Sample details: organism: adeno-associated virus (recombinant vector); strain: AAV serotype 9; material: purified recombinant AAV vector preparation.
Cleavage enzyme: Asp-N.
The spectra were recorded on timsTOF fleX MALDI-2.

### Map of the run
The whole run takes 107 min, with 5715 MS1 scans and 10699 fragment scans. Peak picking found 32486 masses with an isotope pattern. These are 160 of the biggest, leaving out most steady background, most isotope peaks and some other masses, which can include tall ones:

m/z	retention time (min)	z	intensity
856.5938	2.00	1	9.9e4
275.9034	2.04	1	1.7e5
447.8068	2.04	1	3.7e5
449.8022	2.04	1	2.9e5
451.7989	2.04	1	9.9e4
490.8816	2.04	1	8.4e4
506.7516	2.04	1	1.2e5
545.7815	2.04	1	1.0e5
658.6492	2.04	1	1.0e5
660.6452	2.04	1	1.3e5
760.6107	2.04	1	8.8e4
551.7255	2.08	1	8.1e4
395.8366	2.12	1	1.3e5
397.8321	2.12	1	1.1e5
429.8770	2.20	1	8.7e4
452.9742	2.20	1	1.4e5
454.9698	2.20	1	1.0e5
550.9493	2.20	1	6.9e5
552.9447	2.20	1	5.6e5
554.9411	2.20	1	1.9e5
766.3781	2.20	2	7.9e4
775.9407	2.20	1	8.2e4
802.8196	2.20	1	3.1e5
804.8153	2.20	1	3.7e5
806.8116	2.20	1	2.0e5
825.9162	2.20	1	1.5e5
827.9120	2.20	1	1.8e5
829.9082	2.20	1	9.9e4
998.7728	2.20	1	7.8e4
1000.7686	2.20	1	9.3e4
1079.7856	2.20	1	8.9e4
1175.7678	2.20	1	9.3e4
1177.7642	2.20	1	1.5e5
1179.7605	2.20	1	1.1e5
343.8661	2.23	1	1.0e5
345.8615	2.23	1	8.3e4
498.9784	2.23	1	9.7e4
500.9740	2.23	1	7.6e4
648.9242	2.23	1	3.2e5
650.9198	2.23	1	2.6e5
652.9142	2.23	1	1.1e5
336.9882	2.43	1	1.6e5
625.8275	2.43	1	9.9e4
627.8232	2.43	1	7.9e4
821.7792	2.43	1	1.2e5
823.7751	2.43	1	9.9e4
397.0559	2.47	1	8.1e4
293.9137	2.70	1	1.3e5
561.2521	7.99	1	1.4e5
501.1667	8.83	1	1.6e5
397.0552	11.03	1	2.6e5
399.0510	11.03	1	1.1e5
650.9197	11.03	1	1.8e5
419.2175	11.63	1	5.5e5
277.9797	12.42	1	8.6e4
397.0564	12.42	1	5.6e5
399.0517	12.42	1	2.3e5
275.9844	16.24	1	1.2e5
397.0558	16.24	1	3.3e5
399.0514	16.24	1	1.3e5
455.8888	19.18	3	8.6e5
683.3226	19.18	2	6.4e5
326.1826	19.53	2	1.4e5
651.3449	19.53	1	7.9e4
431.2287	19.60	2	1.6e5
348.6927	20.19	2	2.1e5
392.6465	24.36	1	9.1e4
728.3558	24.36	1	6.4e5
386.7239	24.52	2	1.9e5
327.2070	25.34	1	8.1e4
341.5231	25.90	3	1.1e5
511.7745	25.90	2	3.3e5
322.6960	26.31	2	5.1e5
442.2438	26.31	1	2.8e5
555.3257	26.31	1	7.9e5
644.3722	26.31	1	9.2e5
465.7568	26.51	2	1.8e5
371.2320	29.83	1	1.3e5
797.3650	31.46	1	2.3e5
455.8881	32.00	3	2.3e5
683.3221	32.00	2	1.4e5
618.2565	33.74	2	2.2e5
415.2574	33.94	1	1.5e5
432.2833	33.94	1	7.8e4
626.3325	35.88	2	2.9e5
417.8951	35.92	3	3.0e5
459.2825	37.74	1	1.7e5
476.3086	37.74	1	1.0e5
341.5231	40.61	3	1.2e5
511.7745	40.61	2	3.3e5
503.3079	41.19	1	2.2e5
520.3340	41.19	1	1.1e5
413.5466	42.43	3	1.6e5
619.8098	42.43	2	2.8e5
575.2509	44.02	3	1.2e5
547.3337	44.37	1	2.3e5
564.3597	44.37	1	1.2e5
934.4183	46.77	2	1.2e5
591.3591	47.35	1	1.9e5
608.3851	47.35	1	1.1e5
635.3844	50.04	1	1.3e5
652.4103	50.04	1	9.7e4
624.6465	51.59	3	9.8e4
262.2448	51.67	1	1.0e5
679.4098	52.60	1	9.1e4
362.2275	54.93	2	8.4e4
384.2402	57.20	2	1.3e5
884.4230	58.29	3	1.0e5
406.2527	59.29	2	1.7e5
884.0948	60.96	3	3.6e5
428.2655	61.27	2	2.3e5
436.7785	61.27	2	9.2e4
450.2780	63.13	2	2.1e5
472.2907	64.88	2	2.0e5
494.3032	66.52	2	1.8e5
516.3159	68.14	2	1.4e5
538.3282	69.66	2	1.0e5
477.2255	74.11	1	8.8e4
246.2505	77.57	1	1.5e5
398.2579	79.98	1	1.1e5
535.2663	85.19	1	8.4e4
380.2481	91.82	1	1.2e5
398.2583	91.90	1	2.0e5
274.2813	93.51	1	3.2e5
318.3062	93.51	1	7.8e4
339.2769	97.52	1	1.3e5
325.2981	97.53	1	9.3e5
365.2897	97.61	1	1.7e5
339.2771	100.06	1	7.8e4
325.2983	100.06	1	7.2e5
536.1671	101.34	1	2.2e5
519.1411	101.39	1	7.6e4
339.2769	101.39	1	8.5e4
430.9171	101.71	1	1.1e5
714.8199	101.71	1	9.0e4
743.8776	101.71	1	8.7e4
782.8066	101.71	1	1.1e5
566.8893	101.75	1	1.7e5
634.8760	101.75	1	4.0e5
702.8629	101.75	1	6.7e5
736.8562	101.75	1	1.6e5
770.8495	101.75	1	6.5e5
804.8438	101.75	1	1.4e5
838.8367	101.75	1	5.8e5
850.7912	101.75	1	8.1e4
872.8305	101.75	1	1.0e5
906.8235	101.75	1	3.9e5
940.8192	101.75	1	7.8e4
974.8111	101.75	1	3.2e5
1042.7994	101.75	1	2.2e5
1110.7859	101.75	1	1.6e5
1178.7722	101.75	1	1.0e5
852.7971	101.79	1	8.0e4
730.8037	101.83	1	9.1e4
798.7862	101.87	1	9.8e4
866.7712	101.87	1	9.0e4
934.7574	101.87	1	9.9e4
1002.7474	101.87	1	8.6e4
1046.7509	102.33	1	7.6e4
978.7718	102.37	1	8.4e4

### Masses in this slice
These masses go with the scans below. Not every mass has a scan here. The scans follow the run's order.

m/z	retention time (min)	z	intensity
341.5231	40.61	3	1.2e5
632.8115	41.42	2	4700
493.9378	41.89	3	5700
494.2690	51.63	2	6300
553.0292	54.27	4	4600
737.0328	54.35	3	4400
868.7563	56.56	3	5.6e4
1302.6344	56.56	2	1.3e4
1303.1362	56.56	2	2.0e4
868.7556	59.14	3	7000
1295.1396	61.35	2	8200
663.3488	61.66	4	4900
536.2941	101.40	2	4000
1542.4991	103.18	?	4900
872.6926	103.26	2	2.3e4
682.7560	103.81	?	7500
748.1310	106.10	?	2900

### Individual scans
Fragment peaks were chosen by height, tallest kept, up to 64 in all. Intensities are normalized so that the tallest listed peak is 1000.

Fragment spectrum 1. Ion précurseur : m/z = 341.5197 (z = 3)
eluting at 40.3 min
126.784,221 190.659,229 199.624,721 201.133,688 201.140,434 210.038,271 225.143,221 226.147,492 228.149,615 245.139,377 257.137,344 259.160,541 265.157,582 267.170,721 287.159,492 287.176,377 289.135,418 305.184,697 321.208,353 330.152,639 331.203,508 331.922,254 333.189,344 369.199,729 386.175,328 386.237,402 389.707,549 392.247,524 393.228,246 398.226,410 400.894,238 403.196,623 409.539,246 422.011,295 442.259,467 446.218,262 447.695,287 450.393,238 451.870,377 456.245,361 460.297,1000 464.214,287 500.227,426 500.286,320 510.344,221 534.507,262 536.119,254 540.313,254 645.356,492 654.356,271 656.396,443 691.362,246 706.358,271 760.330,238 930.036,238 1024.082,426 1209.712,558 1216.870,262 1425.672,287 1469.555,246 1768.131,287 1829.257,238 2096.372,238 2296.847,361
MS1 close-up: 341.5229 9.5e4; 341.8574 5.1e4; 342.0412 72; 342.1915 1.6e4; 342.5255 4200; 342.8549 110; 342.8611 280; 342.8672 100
Ion assignments: no ion series assigned
Proposed sequence: no peptide assigned

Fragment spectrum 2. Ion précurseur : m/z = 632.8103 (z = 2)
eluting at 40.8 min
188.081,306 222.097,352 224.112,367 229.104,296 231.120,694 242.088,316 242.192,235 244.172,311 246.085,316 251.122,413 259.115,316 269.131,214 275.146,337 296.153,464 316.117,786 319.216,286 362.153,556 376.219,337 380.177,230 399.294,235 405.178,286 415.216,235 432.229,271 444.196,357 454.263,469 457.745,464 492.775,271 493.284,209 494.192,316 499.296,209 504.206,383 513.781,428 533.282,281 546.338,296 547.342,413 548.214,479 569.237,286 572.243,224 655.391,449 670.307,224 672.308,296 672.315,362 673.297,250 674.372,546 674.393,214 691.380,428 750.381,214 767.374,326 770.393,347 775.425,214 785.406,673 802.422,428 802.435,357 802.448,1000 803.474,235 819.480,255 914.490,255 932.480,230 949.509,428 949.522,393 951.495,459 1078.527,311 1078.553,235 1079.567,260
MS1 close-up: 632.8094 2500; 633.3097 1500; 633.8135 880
Ion assignments: 674.393 (y5), 802.435 (y6), 949.509 (y7), 1078.553 (y8), 316.117 (b3), 785.406 (y6-NH3), 932.480 (y7-NH3)
Proposed sequence: DAEFQERLKE
Certainty: moderate

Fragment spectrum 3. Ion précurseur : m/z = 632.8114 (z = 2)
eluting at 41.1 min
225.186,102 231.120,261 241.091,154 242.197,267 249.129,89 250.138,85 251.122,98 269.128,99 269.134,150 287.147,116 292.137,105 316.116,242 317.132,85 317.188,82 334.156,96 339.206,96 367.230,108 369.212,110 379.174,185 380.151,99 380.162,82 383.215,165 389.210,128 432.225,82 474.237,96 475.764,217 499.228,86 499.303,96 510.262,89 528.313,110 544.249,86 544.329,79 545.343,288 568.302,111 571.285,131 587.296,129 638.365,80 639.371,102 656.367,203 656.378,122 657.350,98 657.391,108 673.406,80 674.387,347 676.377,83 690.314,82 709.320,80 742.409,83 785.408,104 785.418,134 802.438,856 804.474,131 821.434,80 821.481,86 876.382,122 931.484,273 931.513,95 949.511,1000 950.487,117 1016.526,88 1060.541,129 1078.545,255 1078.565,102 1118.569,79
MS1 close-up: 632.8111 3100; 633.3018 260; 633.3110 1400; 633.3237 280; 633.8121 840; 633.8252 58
Ion assignments: 545.343 (y4), 674.387 (y5), 802.438 (y6), 949.511 (y7), 1078.545 (y8), 316.116 (b3), 876.382 (b7), 528.313 (y4-NH3), 656.367 (y5-H2O), 657.350 (y5-NH3), 785.418 (y6-NH3), 931.513 (y7-H2O), 1060.541 (y8-H2O)
Proposed sequence: DAEFQERLKE
Certainty: very strong

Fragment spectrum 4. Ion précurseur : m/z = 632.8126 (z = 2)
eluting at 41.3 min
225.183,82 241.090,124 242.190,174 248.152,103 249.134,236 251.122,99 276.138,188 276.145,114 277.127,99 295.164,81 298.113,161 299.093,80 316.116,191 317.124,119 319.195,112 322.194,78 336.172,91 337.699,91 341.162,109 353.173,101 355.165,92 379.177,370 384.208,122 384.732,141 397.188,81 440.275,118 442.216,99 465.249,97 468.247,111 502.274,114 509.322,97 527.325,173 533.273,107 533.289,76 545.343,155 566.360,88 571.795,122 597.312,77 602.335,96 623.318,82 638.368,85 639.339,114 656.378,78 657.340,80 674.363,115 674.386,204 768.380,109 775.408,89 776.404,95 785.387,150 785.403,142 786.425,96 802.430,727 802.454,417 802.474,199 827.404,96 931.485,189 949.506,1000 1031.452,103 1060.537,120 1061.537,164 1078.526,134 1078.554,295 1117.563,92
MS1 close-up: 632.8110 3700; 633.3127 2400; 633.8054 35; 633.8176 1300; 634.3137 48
The same precursor as scan 3 and at about the same time. Recurring here: that scan's b3, y4, y5, y6, y7 and y8.
Ion assignments: 545.343 (y4), 674.386 (y5), 337.699 (y5++), 802.430 (y6), 949.506 (y7), 1078.554 (y8), 316.116 (b3), 1117.563 (b9), 527.325 (y4-H2O), 656.378 (y5-H2O), 785.403 (y6-NH3), 931.485 (y7-H2O), 1060.537 (y8-H2O), 1061.537 (y8-NH3)
Proposed sequence: DAEFQERLKE
Certainty: very strong

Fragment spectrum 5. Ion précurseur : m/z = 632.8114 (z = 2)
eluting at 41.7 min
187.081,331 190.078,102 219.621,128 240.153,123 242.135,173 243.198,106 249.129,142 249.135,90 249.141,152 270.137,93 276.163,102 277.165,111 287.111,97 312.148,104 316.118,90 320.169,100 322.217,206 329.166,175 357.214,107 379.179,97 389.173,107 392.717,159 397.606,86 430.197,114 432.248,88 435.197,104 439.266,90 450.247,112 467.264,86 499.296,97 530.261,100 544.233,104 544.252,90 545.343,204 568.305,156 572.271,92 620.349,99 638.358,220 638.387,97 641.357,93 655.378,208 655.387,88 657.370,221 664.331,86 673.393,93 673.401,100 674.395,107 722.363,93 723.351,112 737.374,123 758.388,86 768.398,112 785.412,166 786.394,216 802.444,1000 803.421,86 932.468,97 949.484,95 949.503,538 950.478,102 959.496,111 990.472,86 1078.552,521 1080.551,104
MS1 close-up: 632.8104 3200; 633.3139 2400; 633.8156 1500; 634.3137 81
Same precursor as scan 3. Shared peaks include that scan's b3, y4, y5, y6, y7 and y8.
Ion assignments: 545.343 (y4), 674.395 (y5), 802.444 (y6), 949.503 (y7), 1078.552 (y8), 316.118 (b3), 657.370 (y5-NH3), 785.412 (y6-NH3), 392.717 (y6-H2O++), 932.468 (y7-NH3)
Proposed sequence: DAEFQERLKE
Certainty: strong

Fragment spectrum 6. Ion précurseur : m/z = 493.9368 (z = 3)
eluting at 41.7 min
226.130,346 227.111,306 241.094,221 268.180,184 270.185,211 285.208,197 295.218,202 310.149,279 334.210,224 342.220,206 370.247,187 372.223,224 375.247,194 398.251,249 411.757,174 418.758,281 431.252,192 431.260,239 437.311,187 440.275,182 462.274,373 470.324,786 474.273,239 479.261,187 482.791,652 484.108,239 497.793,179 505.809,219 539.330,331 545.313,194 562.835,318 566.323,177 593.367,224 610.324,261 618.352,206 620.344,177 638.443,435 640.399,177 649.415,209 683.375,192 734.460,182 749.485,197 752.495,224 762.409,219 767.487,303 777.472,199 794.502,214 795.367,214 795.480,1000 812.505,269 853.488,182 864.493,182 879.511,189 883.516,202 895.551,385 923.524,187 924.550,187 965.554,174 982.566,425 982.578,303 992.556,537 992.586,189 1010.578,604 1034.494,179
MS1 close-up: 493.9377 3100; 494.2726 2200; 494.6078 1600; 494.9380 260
Ion assignments: 470.324 (b4), 795.480 (b7), 398.251 (b7++), 923.524 (b8), 462.274 (b8++), 1010.578 (b9), 618.352 (b11++), 649.415 (b6-NH3), 777.472 (b7-H2O), 992.556 (b9-H2O), 545.313 (b10-H2O++), 767.487 (a7), 895.551 (a8), 982.578 (a9)
Proposed sequence: GKKRPVEQSPQEP
Certainty: moderate

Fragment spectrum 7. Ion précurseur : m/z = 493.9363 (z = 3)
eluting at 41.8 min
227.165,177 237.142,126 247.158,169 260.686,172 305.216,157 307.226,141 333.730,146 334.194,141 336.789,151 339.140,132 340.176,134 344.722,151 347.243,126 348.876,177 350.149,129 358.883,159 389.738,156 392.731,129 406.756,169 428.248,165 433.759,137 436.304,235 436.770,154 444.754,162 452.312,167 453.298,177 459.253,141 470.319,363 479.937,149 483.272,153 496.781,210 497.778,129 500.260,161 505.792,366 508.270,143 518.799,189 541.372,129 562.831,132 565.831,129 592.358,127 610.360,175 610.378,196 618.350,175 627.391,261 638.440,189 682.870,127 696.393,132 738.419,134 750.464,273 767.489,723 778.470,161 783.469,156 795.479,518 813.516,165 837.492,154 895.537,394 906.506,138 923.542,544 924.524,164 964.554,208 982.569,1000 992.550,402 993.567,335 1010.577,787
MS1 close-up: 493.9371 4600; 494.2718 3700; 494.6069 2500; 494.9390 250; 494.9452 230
Ion assignments: 470.319 (b4), 333.730 (b6++), 795.479 (b7), 923.542 (b8), 1010.577 (b9), 505.792 (b9++), 618.350 (b11++), 682.870 (b12++), 452.312 (b4-H2O), 453.298 (b4-NH3), 778.470 (b7-NH3), 389.738 (b7-NH3++), 906.506 (b8-NH3), 992.550 (b9-H2O), 993.567 (b9-NH3), 496.781 (b9-H2O++), 767.489 (a7)
Proposed sequence: GKKRPVEQSPQEP
Certainty: very strong

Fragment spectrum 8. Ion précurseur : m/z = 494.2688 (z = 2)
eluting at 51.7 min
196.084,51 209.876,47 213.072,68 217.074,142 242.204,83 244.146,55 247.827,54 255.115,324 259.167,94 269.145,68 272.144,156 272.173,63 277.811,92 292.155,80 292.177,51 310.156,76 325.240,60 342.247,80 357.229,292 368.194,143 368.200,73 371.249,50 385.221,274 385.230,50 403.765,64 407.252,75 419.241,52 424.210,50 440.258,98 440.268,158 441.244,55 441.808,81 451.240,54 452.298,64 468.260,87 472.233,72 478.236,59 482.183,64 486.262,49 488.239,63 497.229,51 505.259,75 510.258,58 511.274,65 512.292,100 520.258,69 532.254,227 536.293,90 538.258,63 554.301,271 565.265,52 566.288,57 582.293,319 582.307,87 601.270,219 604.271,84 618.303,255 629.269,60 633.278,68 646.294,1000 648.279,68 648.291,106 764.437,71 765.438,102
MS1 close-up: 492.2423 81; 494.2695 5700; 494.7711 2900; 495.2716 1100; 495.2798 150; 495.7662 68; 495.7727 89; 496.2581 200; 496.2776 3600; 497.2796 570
Ion assignments: no ion series assigned
Proposed sequence: not identified

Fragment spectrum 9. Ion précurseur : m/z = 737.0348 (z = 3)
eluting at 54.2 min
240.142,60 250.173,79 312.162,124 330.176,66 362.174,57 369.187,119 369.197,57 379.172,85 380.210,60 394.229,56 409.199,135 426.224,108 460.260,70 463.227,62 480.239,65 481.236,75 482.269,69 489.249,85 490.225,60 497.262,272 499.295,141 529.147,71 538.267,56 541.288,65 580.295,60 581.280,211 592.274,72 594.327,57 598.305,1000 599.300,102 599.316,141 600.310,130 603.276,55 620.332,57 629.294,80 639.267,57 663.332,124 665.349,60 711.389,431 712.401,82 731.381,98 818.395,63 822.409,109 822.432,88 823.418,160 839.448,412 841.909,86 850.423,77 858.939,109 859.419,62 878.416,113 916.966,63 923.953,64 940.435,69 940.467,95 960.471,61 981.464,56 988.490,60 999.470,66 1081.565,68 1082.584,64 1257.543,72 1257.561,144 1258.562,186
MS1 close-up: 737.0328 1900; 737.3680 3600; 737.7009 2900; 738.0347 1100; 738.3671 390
Ion assignments: 369.197 (y3), 426.224 (y4), 497.262 (y5), 598.305 (y6), 711.389 (y7), 839.448 (y8), 1081.565 (y10), 541.288 (y10++), 858.939 (y15++), 940.467 (y16++), 999.470 (b8), 1257.561 (b10), 629.294 (b10++), 409.199 (y4-NH3), 480.239 (y5-NH3), 580.295 (y6-H2O), 581.280 (y6-NH3), 822.432 (y8-NH3), 850.423 (y15-NH3++), 988.490 (y17-NH3++), 603.276 (b5-H2O), 818.395 (b7-H2O), 981.464 (b8-H2O), 1258.562 (b10 13C)
Proposed sequence: ESLYQSKYEELQITAGRHG
Certainty: very strong

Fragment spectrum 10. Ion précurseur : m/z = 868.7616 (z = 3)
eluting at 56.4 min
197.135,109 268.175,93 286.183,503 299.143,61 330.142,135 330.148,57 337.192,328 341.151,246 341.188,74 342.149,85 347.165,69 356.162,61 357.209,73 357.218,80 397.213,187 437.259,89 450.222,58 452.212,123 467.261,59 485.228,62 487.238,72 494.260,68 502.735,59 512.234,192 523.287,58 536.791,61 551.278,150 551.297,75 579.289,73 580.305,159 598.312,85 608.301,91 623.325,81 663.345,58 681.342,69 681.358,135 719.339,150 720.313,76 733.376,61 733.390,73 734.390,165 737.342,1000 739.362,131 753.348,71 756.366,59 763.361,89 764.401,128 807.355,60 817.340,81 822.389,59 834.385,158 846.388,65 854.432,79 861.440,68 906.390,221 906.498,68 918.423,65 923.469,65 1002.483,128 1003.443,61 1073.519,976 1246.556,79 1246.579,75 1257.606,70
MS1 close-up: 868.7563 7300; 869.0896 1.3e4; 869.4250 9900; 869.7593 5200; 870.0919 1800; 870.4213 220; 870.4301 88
Ion assignments: 357.209 (y4), 551.278 (b5), 608.301 (b6), 737.342 (b7), 834.385 (b8), 1002.483 (b10), 1073.519 (b11), 1257.606 (b13), 719.339 (b7-H2O), 720.313 (b7-NH3), 523.287 (a5), 580.305 (a6), 494.260 (internal PIGEP)
Proposed sequence: DPQPIGEPPAAPSGVGSLTM(ox)ASGGGAPVA
Certainty: strong

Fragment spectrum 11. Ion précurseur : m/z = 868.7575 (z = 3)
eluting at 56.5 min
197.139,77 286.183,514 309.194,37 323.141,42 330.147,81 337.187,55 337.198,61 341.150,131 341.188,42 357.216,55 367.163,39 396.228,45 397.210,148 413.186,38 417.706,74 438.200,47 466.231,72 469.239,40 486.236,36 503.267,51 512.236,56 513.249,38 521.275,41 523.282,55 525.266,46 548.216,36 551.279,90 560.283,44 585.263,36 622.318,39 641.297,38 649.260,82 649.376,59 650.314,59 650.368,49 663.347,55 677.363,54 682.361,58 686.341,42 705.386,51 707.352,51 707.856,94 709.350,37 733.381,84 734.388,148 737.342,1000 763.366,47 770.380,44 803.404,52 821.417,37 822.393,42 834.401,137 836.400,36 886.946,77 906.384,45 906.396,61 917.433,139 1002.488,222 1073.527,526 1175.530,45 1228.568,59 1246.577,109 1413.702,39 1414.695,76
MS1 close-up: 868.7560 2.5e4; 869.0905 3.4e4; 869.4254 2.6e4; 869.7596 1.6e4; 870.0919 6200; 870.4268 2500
Same precursor as scan 10 and at about the same time. Shared peaks include scan 10's b5, b7, b8, b10, b11 and y4.
Ion assignments: 357.216 (y4), 686.341 (y9), 341.150 (b3), 438.200 (b4), 551.279 (b5), 737.342 (b7), 834.401 (b8), 1002.488 (b10), 1073.527 (b11), 1413.702 (b15), 323.141 (b3-H2O), 709.350 (a7), 337.187 (internal PPAA), 397.210 (internal PIGE), 521.275 (internal PPAAPS), 622.318 (internal PQPIGE)
Proposed sequence: DPQPIGEPPAAPSGVGSLTM(ox)ASGGGAPVA
Certainty: strong

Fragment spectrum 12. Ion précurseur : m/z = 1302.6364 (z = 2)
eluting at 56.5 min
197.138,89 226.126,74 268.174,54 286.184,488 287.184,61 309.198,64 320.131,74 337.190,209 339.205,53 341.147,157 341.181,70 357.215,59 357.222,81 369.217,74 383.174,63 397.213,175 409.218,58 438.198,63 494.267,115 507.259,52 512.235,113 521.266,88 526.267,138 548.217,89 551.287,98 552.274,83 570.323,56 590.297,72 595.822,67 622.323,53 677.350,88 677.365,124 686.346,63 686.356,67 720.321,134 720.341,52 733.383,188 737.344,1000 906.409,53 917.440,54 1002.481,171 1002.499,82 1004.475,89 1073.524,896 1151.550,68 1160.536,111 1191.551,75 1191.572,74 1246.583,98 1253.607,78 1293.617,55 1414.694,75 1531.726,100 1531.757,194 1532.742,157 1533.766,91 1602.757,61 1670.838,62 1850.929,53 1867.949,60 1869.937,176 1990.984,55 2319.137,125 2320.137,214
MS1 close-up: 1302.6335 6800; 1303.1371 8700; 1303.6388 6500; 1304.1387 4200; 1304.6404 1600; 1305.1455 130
Same neutral mass as scan 10, at another charge and at about the same time. Recurring here: that scan's b5, b7, b10, b11 and y4.
Ion assignments: 357.215 (y4), 686.346 (y9), 1191.572 (y14), 1531.757 (y18), 1602.757 (y19), 1867.949 (y22), 341.147 (b3), 438.198 (b4), 551.287 (b5), 737.344 (b7), 1002.481 (b10), 1073.524 (b11), 1670.838 (b18), 2319.137 (b26), 339.205 (y4-H2O), 590.297 (b6-H2O), 720.321 (b7-NH3), 1293.617 (p-H2O++), 337.190 (internal PPAA), 341.181 (internal PSGV), 622.323 (internal PQPIGE), 2320.137 (b26 13C)
Proposed sequence: DPQPIGEPPAAPSGVGSLTM(ox)ASGGGAPVA
Certainty: strong

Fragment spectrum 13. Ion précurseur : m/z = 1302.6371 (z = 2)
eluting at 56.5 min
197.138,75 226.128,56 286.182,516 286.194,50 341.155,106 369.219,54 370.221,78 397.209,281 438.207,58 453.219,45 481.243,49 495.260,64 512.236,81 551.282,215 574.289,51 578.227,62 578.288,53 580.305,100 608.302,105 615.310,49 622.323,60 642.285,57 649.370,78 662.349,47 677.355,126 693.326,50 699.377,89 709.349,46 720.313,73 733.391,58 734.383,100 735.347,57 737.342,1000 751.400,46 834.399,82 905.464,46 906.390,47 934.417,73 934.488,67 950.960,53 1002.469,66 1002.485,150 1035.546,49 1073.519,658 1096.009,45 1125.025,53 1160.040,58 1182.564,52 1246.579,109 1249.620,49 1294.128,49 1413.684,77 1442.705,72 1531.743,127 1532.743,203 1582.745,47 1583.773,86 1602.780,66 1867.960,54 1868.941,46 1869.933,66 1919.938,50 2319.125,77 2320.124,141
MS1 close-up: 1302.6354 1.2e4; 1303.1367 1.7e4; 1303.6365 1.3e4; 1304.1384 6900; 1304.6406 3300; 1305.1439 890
Same precursor as scan 12 and at about the same time. Shared peaks include that scan's b4, b5, b7, b10, b11, b26, y18 and y19.
Ion assignments: 286.182 (y3), 615.310 (y8), 934.417 (y11), 1531.743 (y18), 1602.780 (y19), 438.207 (b4), 551.282 (b5), 608.302 (b6), 737.342 (b7), 834.399 (b8), 1002.485 (b10), 1073.519 (b11), 1413.684 (b15), 2319.125 (b26), 720.313 (b7-NH3), 580.305 (a6), 709.349 (a7), 1294.128 (p-NH3++), 397.209 (internal PIGE), 481.243 (internal PAAPSG), 622.323 (internal PQPIGE), 1532.743 (y18 13C), 2320.124 (b26 13C)
Proposed sequence: DPQPIGEPPAAPSGVGSLTM(ox)ASGGGAPVA
Certainty: strong

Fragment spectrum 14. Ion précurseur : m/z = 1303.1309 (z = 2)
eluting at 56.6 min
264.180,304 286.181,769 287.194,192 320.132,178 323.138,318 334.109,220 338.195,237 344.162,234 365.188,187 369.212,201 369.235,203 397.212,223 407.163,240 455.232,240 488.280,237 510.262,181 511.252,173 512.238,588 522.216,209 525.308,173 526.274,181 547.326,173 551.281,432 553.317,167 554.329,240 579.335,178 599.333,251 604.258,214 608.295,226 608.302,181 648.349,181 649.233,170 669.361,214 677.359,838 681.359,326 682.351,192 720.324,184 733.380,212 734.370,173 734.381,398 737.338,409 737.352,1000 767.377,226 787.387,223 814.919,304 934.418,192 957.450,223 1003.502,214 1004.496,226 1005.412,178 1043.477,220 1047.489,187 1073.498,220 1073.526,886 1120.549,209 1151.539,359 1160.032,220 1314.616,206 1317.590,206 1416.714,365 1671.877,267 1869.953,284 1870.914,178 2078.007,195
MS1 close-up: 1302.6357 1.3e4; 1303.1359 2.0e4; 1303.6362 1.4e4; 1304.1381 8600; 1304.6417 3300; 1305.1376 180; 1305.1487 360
Ion assignments: 286.181 (y3), 934.418 (y11), 551.281 (b5), 608.302 (b6), 737.352 (b7), 1073.526 (b11), 1314.616 (b14), 323.138 (b3-H2O), 720.324 (b7-NH3)
Proposed sequence: DPQPIGEPPAAPSGVGSLTM(ox)ASGGGAPVA selected as M+1
Certainty: strong

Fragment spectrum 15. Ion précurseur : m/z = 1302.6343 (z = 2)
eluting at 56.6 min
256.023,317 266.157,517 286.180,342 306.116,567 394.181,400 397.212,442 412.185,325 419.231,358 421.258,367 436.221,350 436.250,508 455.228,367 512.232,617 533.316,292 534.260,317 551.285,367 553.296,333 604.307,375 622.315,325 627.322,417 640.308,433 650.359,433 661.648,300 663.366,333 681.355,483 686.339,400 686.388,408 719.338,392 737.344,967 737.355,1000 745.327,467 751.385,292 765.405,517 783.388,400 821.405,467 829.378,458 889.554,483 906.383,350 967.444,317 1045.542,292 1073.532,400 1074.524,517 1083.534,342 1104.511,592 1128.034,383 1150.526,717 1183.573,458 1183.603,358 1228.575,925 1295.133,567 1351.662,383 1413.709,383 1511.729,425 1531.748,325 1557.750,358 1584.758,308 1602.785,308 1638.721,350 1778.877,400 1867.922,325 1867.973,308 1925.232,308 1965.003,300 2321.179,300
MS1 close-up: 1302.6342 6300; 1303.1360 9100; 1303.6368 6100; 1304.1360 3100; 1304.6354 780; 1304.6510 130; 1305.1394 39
Same neutral mass as scan 11, in a different charge state and at about the same time. Recurring here: that scan's b5, b7, b11, b15 and y9.
Ion assignments: 286.180 (y3), 686.339 (y9), 1531.748 (y18), 1602.785 (y19), 1867.922 (y22), 551.285 (b5), 737.344 (b7), 1073.532 (b11), 1413.709 (b15), 1557.750 (b17), 1584.758 (y19-H2O), 534.260 (b5-NH3), 719.338 (b7-H2O), 1045.542 (a11)
Proposed sequence: DPQPIGEPPAAPSGVGSLTM(ox)ASGGGAPVA
Certainty: strong

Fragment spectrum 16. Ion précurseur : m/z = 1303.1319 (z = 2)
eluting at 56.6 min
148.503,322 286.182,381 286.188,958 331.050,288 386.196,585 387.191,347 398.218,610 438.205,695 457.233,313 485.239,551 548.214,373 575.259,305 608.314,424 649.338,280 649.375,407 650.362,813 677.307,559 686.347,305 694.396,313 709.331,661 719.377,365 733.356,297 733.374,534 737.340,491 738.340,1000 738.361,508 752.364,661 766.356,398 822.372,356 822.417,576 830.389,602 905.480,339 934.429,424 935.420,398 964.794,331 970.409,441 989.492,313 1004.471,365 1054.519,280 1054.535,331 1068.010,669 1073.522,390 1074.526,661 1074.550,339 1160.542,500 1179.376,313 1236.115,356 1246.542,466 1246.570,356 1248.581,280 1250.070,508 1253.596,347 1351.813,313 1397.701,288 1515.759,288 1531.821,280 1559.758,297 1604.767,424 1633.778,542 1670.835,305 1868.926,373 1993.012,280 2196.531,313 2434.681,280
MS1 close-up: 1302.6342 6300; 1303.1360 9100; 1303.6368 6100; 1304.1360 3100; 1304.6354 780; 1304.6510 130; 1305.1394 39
Ion assignments: 286.182 (y3), 686.347 (y9), 934.429 (y11), 438.205 (b4), 608.314 (b6), 737.340 (b7), 1073.522 (b11), 1670.835 (b18), 738.340 (b7 13C), 1074.526 (b11 13C)
Proposed sequence: DPQPIGEPPAAPSGVGSLTM(ox)ASGGGAPVA selected as M+1
Certainty: moderate

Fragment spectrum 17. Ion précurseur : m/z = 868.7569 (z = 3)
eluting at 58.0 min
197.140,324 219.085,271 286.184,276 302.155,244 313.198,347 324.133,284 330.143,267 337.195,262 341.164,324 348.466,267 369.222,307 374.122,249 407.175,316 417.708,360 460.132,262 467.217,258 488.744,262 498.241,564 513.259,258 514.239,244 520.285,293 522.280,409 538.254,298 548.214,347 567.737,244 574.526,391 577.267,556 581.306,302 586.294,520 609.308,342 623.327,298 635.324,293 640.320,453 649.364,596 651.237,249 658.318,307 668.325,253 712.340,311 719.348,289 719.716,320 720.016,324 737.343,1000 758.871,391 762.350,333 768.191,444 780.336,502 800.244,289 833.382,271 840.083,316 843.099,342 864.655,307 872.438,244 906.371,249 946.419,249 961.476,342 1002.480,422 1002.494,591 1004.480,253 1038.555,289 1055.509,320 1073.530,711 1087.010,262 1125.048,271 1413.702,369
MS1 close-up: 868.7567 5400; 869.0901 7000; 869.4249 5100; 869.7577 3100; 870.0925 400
The same precursor as scan 11, but 2 min later. The peaks in common include scan 11's b7, b10, b11 and b15.
Ion assignments: 833.382 (y10), 737.343 (b7), 1002.494 (b10), 1073.530 (b11), 1413.702 (b15), 668.325 (y9-H2O), 719.348 (b7-H2O), 1055.509 (b11-H2O)
Proposed sequence: DPQPIGEPPAAPSGVGSLTM(ox)ASGGGAPVA
Certainty: weak

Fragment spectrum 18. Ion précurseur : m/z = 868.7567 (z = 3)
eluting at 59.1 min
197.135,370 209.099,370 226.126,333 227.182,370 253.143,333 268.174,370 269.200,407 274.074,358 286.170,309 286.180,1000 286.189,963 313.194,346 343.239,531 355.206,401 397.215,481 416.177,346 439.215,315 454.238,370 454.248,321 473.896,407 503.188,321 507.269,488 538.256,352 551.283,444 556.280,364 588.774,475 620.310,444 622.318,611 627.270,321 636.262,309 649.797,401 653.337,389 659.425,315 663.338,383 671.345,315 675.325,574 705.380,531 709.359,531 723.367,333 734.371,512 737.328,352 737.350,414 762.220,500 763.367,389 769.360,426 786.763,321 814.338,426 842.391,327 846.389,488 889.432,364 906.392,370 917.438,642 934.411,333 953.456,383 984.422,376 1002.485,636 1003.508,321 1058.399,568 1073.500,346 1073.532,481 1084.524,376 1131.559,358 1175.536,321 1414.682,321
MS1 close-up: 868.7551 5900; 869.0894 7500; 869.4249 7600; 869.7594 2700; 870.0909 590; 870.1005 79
The same precursor as scan 11, but 3 min later. The peaks in common include that scan's b5, b7, b10 and b11.
Ion assignments: 286.180 (y3), 551.283 (b5), 737.350 (b7), 1002.485 (b10), 1073.532 (b11), 709.359 (a7)
Proposed sequence: DPQPIGEPPAAPSGVGSLTM(ox)ASGGGAPVA
Certainty: weak

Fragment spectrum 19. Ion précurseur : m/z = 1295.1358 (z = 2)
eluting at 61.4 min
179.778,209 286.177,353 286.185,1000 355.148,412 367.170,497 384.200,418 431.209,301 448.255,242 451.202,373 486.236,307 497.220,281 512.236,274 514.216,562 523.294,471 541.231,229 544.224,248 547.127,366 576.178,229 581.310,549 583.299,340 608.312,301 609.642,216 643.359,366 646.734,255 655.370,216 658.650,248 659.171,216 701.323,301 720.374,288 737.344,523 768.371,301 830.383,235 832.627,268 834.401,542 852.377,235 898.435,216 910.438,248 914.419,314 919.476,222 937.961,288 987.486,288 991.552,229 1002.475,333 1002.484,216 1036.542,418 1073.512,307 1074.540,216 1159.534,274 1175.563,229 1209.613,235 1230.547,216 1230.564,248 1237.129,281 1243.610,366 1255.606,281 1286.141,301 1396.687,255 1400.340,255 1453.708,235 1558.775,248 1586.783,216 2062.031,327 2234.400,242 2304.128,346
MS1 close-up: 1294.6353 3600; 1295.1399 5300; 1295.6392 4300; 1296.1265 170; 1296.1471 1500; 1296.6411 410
Ion assignments: 286.177 (y3), 1175.563 (y14), 1586.783 (y19), 608.312 (b6), 737.344 (b7), 834.401 (b8), 1002.484 (b10), 1073.512 (b11), 914.419 (b9-NH3), 1396.687 (b15-NH3), 1453.708 (b16-NH3), 1286.141 (p-NH3++)
Proposed sequence: DPQPIGEPPAAPSGVGSLTMASGGGAPVA selected as M+1
Certainty: strong

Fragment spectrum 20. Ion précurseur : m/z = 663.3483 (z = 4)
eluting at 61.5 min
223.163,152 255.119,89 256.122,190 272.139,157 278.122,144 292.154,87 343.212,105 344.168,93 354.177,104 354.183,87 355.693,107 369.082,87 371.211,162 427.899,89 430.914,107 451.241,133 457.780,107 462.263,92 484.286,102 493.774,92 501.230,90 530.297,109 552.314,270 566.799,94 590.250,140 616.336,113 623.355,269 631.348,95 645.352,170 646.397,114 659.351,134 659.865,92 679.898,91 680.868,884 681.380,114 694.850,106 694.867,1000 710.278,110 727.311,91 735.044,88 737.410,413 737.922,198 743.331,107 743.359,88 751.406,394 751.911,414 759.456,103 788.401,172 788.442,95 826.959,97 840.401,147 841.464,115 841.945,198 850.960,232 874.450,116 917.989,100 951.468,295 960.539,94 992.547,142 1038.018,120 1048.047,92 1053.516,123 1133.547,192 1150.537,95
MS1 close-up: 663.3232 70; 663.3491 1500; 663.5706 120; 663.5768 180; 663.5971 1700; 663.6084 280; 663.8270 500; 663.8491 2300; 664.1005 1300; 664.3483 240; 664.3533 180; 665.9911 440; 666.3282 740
Ion assignments: 788.401 (y6), 951.468 (y7), 272.139 (b2), 371.211 (b3), 484.286 (b4), 874.450 (b8), 659.351 (b11++), 694.867 (b12++), 751.406 (b13++), 354.177 (b3-NH3), 841.464 (b15-H2O++), 841.945 (b15-NH3++), 343.212 (a3), 727.311 (internal PTYNNH), 751.911 (b13++ 13C)
Proposed sequence: DRVITTSTRTWALPTYNNHLYK
Certainty: strong

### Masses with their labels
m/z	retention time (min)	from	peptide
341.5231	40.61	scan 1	unknown
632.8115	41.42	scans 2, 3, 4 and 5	DAEFQERLKE
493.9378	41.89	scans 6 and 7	GKKRPVEQSPQEP
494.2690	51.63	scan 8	unknown
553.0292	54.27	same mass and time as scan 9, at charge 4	ESLYQSKYEELQITAGRHG
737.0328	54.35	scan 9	ESLYQSKYEELQITAGRHG
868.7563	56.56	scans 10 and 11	DPQPIGEPPAAPSGVGSLTM(ox)ASGGGAPVA
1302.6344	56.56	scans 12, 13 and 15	DPQPIGEPPAAPSGVGSLTM(ox)ASGGGAPVA
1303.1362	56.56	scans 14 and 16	DPQPIGEPPAAPSGVGSLTM(ox)ASGGGAPVA selected as M+1
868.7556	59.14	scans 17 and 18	DPQPIGEPPAAPSGVGSLTM(ox)ASGGGAPVA (uncertain)
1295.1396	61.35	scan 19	DPQPIGEPPAAPSGVGSLTMASGGGAPVA selected as M+1
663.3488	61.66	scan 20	DRVITTSTRTWALPTYNNHLYK
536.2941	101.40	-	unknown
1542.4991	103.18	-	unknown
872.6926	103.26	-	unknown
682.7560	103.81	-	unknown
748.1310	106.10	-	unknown